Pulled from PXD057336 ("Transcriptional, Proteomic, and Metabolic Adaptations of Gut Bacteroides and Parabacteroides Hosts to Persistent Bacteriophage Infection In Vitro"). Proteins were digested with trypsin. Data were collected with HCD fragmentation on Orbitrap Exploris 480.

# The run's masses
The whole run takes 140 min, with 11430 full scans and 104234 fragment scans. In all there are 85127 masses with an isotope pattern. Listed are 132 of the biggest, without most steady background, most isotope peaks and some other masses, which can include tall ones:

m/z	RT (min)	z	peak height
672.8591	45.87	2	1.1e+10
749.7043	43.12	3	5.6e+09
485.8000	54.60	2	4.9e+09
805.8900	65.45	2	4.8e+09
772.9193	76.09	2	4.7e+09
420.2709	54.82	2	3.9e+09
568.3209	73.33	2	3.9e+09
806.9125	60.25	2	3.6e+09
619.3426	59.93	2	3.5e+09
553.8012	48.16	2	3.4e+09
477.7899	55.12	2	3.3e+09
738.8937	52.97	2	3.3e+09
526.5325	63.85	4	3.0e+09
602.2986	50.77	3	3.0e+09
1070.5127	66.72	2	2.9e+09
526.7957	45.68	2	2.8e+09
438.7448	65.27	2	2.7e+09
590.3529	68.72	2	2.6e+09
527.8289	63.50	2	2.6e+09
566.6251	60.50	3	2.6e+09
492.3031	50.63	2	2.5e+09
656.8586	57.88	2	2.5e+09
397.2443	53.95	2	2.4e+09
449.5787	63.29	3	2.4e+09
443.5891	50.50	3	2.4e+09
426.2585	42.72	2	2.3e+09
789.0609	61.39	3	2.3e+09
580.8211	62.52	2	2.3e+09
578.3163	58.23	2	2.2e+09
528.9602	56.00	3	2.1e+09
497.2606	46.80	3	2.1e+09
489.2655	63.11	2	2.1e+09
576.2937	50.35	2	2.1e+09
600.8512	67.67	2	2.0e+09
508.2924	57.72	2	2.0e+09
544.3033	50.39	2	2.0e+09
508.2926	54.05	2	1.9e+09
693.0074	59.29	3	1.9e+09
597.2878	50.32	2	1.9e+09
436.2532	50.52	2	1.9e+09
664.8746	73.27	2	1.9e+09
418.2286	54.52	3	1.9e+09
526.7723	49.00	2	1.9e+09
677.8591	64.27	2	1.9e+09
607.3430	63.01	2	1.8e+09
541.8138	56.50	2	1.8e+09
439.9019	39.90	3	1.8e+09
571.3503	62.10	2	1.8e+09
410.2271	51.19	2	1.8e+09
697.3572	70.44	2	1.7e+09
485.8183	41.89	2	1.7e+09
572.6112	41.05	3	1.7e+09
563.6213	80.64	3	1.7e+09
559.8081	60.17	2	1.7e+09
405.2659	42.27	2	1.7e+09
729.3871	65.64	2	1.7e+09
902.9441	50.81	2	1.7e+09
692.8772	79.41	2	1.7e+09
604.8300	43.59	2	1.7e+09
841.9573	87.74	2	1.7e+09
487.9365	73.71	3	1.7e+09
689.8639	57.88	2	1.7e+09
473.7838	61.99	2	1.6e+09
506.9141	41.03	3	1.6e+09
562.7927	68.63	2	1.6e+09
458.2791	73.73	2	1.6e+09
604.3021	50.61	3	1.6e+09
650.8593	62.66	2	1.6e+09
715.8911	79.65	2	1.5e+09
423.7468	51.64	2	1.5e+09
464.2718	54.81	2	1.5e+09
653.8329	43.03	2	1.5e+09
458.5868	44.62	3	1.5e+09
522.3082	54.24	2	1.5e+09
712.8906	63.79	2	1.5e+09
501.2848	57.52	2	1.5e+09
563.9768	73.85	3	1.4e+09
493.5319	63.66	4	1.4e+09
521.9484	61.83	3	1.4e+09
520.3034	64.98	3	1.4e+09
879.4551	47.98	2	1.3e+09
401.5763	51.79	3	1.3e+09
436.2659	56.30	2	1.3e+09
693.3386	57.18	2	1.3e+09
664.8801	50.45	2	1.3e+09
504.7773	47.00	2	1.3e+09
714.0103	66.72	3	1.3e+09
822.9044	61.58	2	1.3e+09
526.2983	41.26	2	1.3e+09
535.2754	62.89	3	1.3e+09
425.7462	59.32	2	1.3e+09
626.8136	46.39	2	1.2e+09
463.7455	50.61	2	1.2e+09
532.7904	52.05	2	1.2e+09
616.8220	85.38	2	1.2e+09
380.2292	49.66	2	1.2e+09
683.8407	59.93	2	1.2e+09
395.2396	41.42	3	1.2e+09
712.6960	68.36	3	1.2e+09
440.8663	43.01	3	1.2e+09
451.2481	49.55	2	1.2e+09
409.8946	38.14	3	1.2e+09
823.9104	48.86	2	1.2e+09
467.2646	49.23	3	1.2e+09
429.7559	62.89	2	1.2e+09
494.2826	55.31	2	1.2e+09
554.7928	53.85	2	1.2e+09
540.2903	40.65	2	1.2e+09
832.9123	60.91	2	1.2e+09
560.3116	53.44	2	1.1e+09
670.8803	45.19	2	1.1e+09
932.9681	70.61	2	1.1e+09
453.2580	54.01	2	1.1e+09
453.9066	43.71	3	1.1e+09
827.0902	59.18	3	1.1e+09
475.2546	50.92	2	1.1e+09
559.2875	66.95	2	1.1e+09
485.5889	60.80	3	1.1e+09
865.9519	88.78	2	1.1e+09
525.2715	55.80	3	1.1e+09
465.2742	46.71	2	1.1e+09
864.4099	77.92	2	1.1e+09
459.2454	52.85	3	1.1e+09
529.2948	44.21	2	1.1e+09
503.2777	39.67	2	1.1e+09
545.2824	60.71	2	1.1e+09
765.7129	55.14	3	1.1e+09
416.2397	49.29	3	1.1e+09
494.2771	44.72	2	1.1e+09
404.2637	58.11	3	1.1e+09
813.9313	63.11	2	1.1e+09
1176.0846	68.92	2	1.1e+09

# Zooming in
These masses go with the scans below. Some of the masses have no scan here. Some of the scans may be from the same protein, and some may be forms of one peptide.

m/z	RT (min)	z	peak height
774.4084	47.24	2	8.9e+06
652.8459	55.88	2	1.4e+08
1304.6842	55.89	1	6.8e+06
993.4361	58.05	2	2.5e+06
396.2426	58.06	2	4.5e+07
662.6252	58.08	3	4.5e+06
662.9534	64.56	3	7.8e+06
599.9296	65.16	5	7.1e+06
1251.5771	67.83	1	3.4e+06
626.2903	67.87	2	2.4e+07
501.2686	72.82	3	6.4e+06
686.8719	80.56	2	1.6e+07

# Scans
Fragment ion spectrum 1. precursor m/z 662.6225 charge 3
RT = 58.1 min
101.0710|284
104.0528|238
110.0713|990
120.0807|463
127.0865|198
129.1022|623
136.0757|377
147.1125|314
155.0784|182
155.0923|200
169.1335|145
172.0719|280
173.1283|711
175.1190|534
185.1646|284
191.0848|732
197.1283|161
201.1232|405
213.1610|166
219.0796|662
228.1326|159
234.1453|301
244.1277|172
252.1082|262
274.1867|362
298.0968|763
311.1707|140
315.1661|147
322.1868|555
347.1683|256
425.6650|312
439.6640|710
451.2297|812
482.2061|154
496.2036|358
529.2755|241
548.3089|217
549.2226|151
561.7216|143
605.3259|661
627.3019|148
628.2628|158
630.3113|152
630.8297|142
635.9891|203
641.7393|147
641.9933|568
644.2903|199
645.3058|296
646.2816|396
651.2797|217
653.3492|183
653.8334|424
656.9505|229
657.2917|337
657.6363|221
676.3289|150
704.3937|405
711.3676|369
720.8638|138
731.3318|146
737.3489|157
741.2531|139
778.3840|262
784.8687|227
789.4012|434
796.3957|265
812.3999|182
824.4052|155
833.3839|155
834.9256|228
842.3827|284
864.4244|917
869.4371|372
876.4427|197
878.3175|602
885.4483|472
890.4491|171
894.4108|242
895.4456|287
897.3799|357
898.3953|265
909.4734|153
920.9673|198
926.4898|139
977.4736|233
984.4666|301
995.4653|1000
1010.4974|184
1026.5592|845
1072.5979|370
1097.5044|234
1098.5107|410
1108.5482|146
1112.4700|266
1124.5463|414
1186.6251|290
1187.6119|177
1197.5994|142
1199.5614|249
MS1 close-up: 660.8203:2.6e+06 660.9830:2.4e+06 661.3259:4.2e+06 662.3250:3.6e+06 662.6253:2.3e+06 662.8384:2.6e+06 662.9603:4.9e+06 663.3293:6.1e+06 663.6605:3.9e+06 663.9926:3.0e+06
Identified fragments: 104.0528: M immonium, 110.0713: H immonium, 172.0719: b2, 175.1190: y1, 439.6640: b8++, 496.2036: b9++, 561.7216: b10++, 605.3259: y5, 641.7393: b11++, 656.9505: precursor-NH3+++, 704.3937: y6, 784.8687: y13++, 833.3839: y14-H2O++, 842.3827: y14++, 864.4244: y7, 878.3175: b8, 897.3799: b16-H2O++, 995.4653: y8, 1108.5482: y9
Putative IDs:
1. NGMDHADHIMC(cam)VSELTR (90%)
Likely interfering peptide: M(ox)ATIDKLTNDGTYSNLSK (3+), giving 147.1125: y1, 219.0796: b2, 234.1453: y2, 676.3289: b6, 711.3676: y6, 869.4371: y8, 984.4666: y9, 1098.5107: y10, 1199.5614: y11

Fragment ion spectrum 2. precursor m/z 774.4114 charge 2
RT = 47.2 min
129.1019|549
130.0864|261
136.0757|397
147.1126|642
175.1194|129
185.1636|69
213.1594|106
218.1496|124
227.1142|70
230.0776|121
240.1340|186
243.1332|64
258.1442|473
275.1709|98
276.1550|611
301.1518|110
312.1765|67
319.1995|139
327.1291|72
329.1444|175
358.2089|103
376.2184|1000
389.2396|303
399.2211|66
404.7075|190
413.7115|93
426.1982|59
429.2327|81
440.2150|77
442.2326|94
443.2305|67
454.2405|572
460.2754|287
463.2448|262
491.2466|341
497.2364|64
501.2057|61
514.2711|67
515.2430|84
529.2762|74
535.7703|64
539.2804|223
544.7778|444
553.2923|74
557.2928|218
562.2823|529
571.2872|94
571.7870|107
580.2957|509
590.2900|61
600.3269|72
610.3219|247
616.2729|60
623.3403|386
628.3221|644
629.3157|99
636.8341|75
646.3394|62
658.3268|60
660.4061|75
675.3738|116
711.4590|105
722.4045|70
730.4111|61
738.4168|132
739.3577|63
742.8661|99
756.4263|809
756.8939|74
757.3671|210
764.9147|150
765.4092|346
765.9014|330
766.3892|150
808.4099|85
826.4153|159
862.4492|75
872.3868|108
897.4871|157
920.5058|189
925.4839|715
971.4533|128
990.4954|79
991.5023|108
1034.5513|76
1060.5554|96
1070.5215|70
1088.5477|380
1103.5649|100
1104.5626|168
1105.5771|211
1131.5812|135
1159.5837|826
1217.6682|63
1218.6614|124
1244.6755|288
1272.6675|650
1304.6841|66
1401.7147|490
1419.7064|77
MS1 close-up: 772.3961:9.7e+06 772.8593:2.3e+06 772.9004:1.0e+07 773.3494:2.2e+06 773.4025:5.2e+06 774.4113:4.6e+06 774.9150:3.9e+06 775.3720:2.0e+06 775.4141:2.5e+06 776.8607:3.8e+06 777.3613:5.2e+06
Identified fragments: 129.1019: y1-H2O, 130.0864: y1-NH3, 136.0757: Y immonium, 147.1126: y1, 227.1142: b2-NH3, 243.1332: internal IE, 258.1442: y2-H2O, 276.1550: y2, 389.2396: y3, 404.7075: b8-H2O++, 413.7115: b8++, 454.2405: b9-H2O++, 460.2754: y4, 463.2448: b9++, 514.2711: b5, 535.7703: b10-H2O++, 544.7778: b10++, 571.2872: b11-H2O++, 571.7870: b11-NH3++, 580.2957: b11++, 623.3403: y5, 636.8341: b12++, 722.4045: y6, 765.4092: precursor-H2O++, 765.9014: precursor-NH3++, 808.4099: b8-H2O, 826.4153: b8, 897.4871: a9, 920.5058: y8, 925.4839: b9, 1034.5513: y9, 1060.5554: a10, 1088.5477: b10, 1159.5837: b11, 1244.6755: a12, 1272.6675: b12, 1304.6841: y12, 1401.7147: b13
Putative IDs:
1. SRGNVNPTVYAIEK (99%)

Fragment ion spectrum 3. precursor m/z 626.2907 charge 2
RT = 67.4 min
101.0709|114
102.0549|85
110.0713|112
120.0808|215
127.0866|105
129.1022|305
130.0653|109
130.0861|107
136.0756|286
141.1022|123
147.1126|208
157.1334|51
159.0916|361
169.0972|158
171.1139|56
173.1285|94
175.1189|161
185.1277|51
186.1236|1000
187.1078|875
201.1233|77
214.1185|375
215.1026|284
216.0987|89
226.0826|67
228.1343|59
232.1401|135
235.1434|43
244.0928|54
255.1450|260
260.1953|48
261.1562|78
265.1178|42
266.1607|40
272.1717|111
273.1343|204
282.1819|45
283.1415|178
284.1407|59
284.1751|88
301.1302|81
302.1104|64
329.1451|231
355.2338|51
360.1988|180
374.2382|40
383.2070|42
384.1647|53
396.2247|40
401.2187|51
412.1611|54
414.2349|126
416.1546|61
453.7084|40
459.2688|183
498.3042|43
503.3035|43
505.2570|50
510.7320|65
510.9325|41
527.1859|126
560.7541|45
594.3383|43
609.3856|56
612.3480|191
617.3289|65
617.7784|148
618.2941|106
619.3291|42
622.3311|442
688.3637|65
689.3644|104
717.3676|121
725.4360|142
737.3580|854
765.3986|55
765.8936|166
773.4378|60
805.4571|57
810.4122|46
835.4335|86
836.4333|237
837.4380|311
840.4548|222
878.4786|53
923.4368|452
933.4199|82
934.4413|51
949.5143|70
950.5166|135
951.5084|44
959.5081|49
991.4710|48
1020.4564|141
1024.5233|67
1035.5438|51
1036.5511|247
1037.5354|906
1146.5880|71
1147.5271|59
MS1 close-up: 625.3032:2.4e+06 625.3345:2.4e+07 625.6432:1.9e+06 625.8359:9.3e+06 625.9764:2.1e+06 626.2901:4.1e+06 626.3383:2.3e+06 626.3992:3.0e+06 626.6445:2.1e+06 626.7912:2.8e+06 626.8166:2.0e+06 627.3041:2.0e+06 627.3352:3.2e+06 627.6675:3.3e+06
Identified fragments: 101.0709: Q immonium, 136.0756: Y immonium, 159.0916: W immonium, 175.1189: y1, 187.1078: a2, 215.1026: b2, 232.1401: y2, 329.1451: b3, 360.1988: y3, 416.1546: internal NWD, 453.7084: y7-NH3++, 459.2688: y4, 510.7320: y8-NH3++, 617.7784: precursor-NH3++, 622.3311: y5, 737.3580: y6, 923.4368: y7
Putative IDs:
1. DVNWDYVQGR (99%)
Likely interfering peptide: NVSIFADQLNK (2+), giving 147.1126: y1, 214.1185: b2, 261.1562: y2, 374.2382: y3, 414.2349: b4, 617.3289: y5, 688.3637: y6, 835.4335: y7, 1035.5438: y9

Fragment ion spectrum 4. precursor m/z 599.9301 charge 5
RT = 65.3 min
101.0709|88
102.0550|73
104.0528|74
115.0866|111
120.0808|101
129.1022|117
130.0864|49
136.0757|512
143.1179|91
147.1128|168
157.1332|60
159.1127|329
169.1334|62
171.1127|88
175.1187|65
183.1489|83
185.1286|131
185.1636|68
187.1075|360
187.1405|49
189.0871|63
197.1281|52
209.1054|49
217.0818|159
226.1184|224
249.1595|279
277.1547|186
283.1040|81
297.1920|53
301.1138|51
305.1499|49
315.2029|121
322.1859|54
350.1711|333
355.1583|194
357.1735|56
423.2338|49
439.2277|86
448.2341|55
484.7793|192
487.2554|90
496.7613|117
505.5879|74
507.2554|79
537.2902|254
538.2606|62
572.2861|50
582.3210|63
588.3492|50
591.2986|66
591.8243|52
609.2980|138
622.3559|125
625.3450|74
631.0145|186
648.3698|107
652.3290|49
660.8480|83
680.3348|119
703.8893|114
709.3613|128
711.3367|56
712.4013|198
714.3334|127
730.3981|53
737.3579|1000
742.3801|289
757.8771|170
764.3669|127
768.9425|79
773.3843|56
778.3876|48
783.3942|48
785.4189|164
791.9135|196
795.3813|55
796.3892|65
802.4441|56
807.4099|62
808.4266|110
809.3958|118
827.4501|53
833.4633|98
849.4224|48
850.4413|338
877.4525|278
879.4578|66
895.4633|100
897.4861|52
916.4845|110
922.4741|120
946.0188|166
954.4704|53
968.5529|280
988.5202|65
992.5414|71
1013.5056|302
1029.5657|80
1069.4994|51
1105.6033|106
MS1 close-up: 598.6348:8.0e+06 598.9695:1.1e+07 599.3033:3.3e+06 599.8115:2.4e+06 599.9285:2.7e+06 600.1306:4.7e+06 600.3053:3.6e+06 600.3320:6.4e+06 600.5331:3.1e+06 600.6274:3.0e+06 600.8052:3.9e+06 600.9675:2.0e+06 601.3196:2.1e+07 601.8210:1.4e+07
Identified fragments: 101.0709: Q immonium, 102.0550: E immonium, 129.1022: y1-H2O, 130.0864: y1-NH3, 147.1128: y1, 159.1127: a2, 187.1075: b2, 355.1583: internal PQE, 439.2277: b9-H2O++, 448.2341: b9++, 484.7793: y8++, 487.2554: y4, 496.7613: b10++, 631.0145: y16+++, 648.3698: y11++, 703.8893: y12-NH3++, 709.3613: b7, 712.4013: y12++, 768.9425: y13++, 808.4266: b8, 833.4633: y14++, 877.4525: b9-H2O, 895.4633: b9, 897.4861: y15++, 946.0188: y16++, 968.5529: y8, 1105.6033: b11
Putative IDs:
1. VSTVHNAVSPLPQEIQDIVPQKKPNEK (99%)
Likely interfering peptide: SVYLGAADTFR (2+), giving 175.1187: y1, 322.1859: y2, 350.1711: b3, 423.2338: y3, 538.2606: y4, 609.2980: y5, 680.3348: y6, 737.3579: y7, 850.4413: y8, 1013.5056: y9

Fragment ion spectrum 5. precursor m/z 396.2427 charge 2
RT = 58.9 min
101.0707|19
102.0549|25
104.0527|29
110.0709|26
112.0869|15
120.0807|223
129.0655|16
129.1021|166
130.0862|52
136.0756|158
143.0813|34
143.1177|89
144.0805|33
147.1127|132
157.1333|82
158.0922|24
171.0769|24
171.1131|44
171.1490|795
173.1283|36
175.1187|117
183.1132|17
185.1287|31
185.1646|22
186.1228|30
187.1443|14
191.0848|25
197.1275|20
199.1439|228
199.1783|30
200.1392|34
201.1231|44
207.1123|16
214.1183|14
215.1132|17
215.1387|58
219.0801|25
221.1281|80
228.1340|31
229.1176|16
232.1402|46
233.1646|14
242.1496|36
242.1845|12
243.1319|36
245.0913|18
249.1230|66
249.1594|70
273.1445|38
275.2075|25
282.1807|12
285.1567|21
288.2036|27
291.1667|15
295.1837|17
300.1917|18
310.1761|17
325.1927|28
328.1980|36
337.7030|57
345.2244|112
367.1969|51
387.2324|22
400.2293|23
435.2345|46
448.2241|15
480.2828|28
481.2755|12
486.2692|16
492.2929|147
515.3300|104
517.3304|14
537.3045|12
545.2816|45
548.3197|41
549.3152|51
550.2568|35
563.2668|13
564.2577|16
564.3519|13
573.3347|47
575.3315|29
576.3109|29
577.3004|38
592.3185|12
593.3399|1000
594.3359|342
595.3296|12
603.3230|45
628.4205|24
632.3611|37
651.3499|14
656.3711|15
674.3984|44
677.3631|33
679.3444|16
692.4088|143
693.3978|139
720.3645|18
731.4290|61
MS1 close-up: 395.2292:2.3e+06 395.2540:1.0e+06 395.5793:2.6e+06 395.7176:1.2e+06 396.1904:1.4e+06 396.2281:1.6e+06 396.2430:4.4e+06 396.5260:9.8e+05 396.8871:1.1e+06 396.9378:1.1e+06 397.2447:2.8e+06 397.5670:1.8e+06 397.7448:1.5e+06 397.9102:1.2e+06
Identified fragments: 112.0869: R-NH3 immonium, 120.0807: F immonium, 143.1177: internal LG-CO, 158.0922: y1-NH3, 171.1131: internal LG, 171.1490: a2, 173.1283: internal VT-CO, 175.1187: y1, 183.1132: internal VT-H2O, 199.1439: b2, 201.1231: internal VT, 215.1132: y2-NH3, 221.1281: internal TF-CO, 232.1402: y2, 249.1230: internal TF, 282.1807: b3-H2O, 300.1917: b3, 328.1980: y3-NH3, 337.7030: y6-H2O++, 345.2244: y3, 387.2324: precursor-H2O++, 492.2929: y4, 575.3315: y5-H2O, 576.3109: y5-NH3, 593.3399: y5, 674.3984: y6-H2O, 692.4088: y6
Putative IDs:
1. VVTFLGR (99%)
Likely interfering peptide: LAGIVVDELKK (3+), giving 147.1127: y1, 185.1287: b2, 242.1496: b3, 275.2075: y2, 517.3304: y4, 632.3611: y5, 731.4290: y6

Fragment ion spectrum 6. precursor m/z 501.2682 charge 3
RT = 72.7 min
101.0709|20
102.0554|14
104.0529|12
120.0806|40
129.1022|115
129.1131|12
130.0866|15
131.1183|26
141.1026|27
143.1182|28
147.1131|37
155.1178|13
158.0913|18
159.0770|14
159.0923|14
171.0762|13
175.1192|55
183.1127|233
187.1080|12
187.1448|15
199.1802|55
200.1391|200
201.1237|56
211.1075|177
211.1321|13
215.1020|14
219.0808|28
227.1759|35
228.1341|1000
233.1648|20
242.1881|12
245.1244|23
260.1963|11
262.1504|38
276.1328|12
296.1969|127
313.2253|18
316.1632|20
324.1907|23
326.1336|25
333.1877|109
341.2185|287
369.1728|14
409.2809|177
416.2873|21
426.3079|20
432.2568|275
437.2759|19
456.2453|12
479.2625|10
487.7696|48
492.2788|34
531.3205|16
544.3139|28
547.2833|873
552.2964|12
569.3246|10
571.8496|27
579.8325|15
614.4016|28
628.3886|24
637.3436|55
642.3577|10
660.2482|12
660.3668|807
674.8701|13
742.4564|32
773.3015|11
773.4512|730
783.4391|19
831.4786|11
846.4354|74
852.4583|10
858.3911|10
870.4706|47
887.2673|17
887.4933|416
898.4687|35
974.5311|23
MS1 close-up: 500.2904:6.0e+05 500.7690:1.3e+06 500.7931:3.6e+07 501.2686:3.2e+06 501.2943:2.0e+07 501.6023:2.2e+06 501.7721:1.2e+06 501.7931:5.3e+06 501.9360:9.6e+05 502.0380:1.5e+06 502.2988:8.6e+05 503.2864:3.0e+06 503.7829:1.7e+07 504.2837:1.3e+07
Identified fragments: 102.0554: a1, 129.1022: y1-H2O, 130.0866: y1-NH3, 147.1131: y1, 159.0923: W immonium, 201.1237: a2, 211.1075: b2-H2O, 242.1881: y2-H2O, 260.1963: y2, 313.2253: internal AIK, 326.1336: b3-H2O, 416.2873: y4, 487.7696: y8++, 531.3205: y5, 544.3139: y9++, 579.8325: y10++, 637.3436: y11++, 846.4354: y7, 974.5311: y8
Putative IDs:
1. EVDAIKWEDVGLK (99%)
Likely interfering peptide: INLLDVASR (2+), giving 175.1192: y1, 228.1341: b2, 262.1504: y2, 333.1877: y3, 341.2185: b3, 432.2568: y4, 547.2833: y5, 660.3668: y6, 773.4512: y7, 887.4933: y8

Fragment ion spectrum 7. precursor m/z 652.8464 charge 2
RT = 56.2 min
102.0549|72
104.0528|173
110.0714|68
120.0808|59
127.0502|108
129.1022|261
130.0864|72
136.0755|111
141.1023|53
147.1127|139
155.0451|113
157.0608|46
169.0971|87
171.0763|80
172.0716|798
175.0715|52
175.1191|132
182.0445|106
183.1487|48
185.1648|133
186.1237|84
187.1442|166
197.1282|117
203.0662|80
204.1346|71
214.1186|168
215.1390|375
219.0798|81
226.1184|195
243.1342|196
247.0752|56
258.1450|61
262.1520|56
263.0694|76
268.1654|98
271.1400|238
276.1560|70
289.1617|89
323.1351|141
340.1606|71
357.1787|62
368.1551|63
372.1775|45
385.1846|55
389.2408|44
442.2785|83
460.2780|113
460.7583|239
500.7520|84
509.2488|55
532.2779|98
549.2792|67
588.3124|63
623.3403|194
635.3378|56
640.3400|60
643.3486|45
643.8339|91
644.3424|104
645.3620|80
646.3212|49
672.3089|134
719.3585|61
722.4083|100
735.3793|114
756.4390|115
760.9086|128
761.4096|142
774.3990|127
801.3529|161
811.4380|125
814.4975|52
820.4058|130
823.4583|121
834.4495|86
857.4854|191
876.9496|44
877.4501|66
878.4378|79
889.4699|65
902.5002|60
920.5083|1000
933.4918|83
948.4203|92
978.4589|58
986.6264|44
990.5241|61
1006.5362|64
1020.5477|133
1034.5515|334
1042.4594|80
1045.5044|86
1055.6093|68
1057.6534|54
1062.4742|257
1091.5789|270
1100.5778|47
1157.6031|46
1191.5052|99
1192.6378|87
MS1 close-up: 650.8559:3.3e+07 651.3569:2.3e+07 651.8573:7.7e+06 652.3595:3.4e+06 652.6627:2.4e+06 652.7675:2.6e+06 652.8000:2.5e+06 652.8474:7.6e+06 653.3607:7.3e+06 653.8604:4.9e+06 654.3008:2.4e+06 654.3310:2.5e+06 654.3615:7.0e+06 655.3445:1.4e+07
Compared with scan 2, the neutral mass is about 243.13 Da lighter. The peaks in common include that scan's y1, y2, y3, y4, y5, y6, y8 and y9. Shifted by that mass: that scan's b5 to 271.1400 (b3 here).
Identified fragments: 102.0549: E immonium, 129.1022: y1-H2O, 130.0864: y1-NH3, 136.0755: Y immonium, 147.1127: y1, 155.0451: b2-NH3, 172.0716: b2, 258.1450: y2-H2O, 271.1400: b3, 276.1560: y2, 368.1551: b4-NH3, 385.1846: b4, 389.2408: y3, 460.2780: y4, 460.7583: y8++, 532.2779: internal PTVYA, 623.3403: y5, 645.3620: internal PTVYAI, 722.4083: y6, 823.4583: y7, 902.5002: y8-H2O, 920.5083: y8, 1034.5515: y9
Putative IDs:
1. GNVNPTVYAIEK (99%)
Likely interfering peptide: IENFEYNGYR (2+), giving 175.1191: y1, 243.1342: b2, 357.1787: b3, 509.2488: y4, 672.3089: y5, 801.3529: y6, 948.4203: y7, 1191.5052: y9

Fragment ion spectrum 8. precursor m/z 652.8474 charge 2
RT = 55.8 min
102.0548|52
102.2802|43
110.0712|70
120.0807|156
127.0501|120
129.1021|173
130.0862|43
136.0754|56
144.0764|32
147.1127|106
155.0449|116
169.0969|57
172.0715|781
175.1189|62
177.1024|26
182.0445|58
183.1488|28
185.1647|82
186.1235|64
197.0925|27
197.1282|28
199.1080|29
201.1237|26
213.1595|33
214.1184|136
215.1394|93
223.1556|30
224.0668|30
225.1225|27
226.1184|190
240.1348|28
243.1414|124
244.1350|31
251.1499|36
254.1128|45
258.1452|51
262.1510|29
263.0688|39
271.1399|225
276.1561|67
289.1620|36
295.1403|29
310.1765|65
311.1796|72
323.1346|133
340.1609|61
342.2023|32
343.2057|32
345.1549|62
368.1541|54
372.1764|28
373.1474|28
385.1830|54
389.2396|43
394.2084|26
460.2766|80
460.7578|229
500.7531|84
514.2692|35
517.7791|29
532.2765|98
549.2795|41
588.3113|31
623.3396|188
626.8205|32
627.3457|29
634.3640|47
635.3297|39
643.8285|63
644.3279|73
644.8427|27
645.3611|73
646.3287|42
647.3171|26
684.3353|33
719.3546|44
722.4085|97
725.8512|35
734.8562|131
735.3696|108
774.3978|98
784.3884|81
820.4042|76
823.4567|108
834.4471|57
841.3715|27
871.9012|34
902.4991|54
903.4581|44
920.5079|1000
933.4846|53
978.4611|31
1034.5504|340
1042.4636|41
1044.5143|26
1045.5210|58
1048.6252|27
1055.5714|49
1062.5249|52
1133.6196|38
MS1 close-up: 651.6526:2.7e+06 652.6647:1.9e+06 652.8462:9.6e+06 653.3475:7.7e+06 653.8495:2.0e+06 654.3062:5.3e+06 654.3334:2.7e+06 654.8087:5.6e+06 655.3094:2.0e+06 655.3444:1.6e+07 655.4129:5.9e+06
The same precursor as scan 7 and at about the same time. Recurring here: scan 7's y3, y4, y5, y6, y7, y8, y8++ and y9.
Identified fragments: 102.0548: E immonium, 129.1021: y1-H2O, 130.0862: y1-NH3, 136.0754: Y immonium, 144.0764: a2, 147.1127: y1, 155.0449: b2-NH3, 172.0715: b2, 186.1235: internal NV-CO, 199.1080: internal PT, 201.1237: internal TV, 214.1184: internal NV, 254.1128: b3-NH3, 258.1452: y2-H2O, 271.1399: b3, 276.1561: y2, 368.1541: b4-NH3, 385.1830: b4, 389.2396: y3, 460.2766: y4, 460.7578: y8++, 517.7791: y9++, 532.2765: internal PTVYA, 623.3396: y5, 644.3279: precursor-NH3++, 645.3611: internal PTVYAI, 722.4085: y6, 823.4567: y7, 902.4991: y8-H2O, 920.5079: y8, 1034.5504: y9, 1133.6196: y10
Putative IDs:
1. GNVNPTVYAIEK (99%)

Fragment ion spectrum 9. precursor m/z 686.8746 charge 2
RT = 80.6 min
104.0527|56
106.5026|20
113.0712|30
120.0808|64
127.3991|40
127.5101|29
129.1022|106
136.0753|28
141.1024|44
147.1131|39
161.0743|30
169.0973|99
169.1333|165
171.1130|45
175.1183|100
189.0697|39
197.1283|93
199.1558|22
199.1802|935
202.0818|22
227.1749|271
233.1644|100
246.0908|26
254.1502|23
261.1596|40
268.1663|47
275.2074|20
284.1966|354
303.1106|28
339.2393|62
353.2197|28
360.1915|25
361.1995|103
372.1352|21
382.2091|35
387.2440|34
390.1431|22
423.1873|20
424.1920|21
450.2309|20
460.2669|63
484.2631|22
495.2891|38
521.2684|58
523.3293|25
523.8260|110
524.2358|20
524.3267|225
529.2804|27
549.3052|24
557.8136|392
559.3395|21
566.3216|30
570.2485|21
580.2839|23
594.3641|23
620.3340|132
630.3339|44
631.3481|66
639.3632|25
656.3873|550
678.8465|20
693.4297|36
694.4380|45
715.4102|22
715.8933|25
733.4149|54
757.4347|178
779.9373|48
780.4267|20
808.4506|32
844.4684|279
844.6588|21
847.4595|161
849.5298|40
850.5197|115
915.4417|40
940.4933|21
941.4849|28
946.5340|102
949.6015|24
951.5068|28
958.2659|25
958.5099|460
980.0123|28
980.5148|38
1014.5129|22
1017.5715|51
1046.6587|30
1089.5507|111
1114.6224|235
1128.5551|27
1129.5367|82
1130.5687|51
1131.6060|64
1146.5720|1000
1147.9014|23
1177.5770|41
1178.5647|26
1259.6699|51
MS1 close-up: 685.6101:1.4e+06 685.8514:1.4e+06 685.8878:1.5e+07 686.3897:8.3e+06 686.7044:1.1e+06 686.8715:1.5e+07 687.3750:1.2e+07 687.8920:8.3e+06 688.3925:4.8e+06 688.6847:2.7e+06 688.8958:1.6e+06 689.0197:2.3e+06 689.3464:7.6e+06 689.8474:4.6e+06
Identified fragments: 104.0527: M immonium, 161.0743: internal GM-CO, 169.1333: internal PV-CO, 171.1130: internal IG, 175.1183: y1, 189.0697: internal GM, 197.1283: internal PV, 199.1802: a2, 202.0818: internal NS, 227.1749: b2, 246.0908: internal MN, 284.1966: b3, 303.1106: internal GMN, 361.1995: y2, 390.1431: internal GMNS, 460.2669: y3, 529.2804: b5, 559.3395: y4, 630.3339: y11++, 639.3632: y5-NH3, 656.3873: y5, 757.4347: y6, 844.4684: y7, 940.4933: y8-H2O, 941.4849: y8-NH3, 958.5099: y8, 1089.5507: y9, 1128.5551: y10-H2O, 1129.5367: y10-NH3, 1146.5720: y10
Putative IDs:
1. IIGMNSTPVVWR (99%)

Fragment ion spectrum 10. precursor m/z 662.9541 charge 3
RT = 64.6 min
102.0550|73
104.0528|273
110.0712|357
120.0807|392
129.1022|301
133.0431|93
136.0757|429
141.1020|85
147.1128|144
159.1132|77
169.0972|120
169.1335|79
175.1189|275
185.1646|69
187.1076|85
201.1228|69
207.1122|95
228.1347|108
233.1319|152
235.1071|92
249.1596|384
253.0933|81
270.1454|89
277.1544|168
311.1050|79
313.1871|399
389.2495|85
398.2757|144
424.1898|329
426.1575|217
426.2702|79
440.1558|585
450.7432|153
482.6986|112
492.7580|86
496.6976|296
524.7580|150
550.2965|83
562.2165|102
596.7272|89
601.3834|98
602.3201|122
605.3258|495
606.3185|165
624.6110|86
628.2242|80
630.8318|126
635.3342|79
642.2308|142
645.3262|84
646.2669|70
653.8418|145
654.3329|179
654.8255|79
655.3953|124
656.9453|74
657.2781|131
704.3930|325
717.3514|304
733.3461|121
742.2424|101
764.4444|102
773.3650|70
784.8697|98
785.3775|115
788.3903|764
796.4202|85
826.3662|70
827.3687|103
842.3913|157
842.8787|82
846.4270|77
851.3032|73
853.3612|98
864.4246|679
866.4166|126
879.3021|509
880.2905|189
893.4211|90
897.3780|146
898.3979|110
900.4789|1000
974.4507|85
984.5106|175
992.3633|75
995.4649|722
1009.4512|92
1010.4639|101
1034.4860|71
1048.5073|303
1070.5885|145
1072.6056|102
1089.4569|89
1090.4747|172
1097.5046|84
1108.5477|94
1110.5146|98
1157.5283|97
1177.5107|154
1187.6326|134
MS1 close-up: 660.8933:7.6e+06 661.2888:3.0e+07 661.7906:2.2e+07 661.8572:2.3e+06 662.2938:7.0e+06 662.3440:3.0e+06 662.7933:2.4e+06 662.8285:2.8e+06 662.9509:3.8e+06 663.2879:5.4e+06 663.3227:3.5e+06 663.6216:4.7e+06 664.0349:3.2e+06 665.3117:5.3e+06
Against scan 1, the neutral mass is about 0.99 Da heavier. Shared peaks include that scan's y1, y5, y6, y7, y8, y9, y13++ and y14++. Shifted by that mass, divided by the ion's charge: scan 1's b8 to 879.3021, b8++ to 440.1558, b9++ to 496.6976, b10++ to 562.2165, b11++ to 642.2308.
Identified fragments: 102.0550: E immonium, 104.0528: M immonium, 110.0712: H immonium, 133.0431: C(cam) immonium, 175.1189: y1, 389.2495: y3, 440.1558: b8++, 496.6976: b9++, 562.2165: b10++, 605.3258: y5, 624.6110: y16+++, 642.2308: b11++, 656.9453: precursor-H2O+++, 657.2781: precursor-NH3+++, 704.3930: y6, 742.2424: b7, 784.8697: y13++, 785.3775: y13++ isotope, 842.3913: y14++, 851.3032: a8, 864.4246: y7, 879.3021: b8, 995.4649: y8, 1108.5477: y9
Putative IDs:
1. N(deam)GMDHADHIMC(cam)VSELTR (95%)

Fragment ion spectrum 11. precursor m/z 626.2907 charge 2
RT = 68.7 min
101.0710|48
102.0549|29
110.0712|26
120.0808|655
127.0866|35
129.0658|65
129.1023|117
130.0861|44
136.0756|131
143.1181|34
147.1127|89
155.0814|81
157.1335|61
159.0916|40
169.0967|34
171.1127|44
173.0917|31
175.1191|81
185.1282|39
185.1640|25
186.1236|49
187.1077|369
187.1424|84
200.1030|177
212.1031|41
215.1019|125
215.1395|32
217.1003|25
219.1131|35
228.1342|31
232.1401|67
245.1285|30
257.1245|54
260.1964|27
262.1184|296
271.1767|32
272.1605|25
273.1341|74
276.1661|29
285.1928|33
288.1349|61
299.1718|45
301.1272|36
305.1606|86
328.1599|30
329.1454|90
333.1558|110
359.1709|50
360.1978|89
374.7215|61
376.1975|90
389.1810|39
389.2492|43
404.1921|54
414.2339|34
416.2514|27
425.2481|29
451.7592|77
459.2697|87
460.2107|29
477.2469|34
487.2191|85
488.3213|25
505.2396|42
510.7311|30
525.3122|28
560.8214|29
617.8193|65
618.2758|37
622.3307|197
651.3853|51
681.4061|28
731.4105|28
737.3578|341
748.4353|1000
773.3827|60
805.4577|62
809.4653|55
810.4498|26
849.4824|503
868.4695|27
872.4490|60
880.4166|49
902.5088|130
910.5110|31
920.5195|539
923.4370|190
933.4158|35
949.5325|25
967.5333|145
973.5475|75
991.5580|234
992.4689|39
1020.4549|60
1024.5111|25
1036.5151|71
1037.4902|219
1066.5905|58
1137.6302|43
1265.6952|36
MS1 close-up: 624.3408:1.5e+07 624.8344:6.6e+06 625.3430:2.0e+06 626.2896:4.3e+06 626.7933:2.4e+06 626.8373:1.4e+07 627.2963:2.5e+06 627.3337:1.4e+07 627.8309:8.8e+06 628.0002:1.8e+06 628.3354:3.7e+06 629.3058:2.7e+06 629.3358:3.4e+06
Same precursor as scan 3. The peaks in common include scan 3's b3, y1, y2, y3, y4, y5, y6 and y7.
Identified fragments: 101.0710: Q immonium, 136.0756: Y immonium, 159.0916: W immonium, 175.1191: y1, 187.1077: a2, 215.1019: b2, 232.1401: y2, 329.1454: b3, 360.1978: y3, 459.2697: y4, 510.7311: y8-NH3++, 622.3307: y5, 737.3578: y6, 923.4370: y7, 1037.4902: y8
Putative IDs:
1. DVNWDYVQGR (99%)
Likely interfering peptide: GGFAATPYVITR (2+), giving 262.1184: b3, 276.1661: y2, 333.1558: b4, 389.2492: y3, 404.1921: b5, 488.3213: y4, 505.2396: b6, 651.3853: y5, 748.4353: y6, 849.4824: y7, 920.5195: y8, 991.5580: y9

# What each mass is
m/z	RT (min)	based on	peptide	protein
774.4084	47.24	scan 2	SRGNVNPTVYAIEK	Glycosyltransferase family 1 protein (A0A3E4L0K0)
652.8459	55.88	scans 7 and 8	GNVNPTVYAIEK	Glycosyltransferase family 1 protein (A0A3E4L0K0)
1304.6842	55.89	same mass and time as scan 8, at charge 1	GNVNPTVYAIEK	Glycosyltransferase family 1 protein (A0A3E4L0K0)
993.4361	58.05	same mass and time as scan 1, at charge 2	NGMDHADHIMC(cam)VSELTR	Glycosyltransferase family 1 protein (A0A3E4L0K0)
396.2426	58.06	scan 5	VVTFLGR	Glycosyltransferase family 1 protein (A0A3E4L0K0)
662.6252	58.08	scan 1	NGMDHADHIMC(cam)VSELTR	Glycosyltransferase family 1 protein (A0A3E4L0K0)
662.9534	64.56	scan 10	N(deam)GMDHADHIMC(cam)VSELTR	Glycosyltransferase family 1 protein (A0A3E4L0K0)
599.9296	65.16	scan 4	VSTVHNAVSPLPQEIQDIVPQKKPNEK	Glycosyltransferase family 1 protein (A0A3E4L0K0)
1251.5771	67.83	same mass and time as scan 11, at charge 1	DVNWDYVQGR	Glycosyltransferase family 1 protein (A0A3E4L0K0)
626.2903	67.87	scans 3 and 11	DVNWDYVQGR	Glycosyltransferase family 1 protein (A0A3E4L0K0)
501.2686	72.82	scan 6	EVDAIKWEDVGLK	Glycosyltransferase family 1 protein (A0A3E4L0K0)
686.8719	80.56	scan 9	IIGMNSTPVVWR	Glycosyltransferase family 1 protein (A0A3E4L0K0)

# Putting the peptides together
- Scans 1, 2, 3, 4, 5, 6, 7, 8, 9, 10 and 11: 8 peptides of Glycosyltransferase family 1 protein (DWX27_15070, A0A3E4L0K0, Bacteroides intestinalis). These scans cover residues 55-76, 175-205, 219-252 and 397-409 of its 423 residues.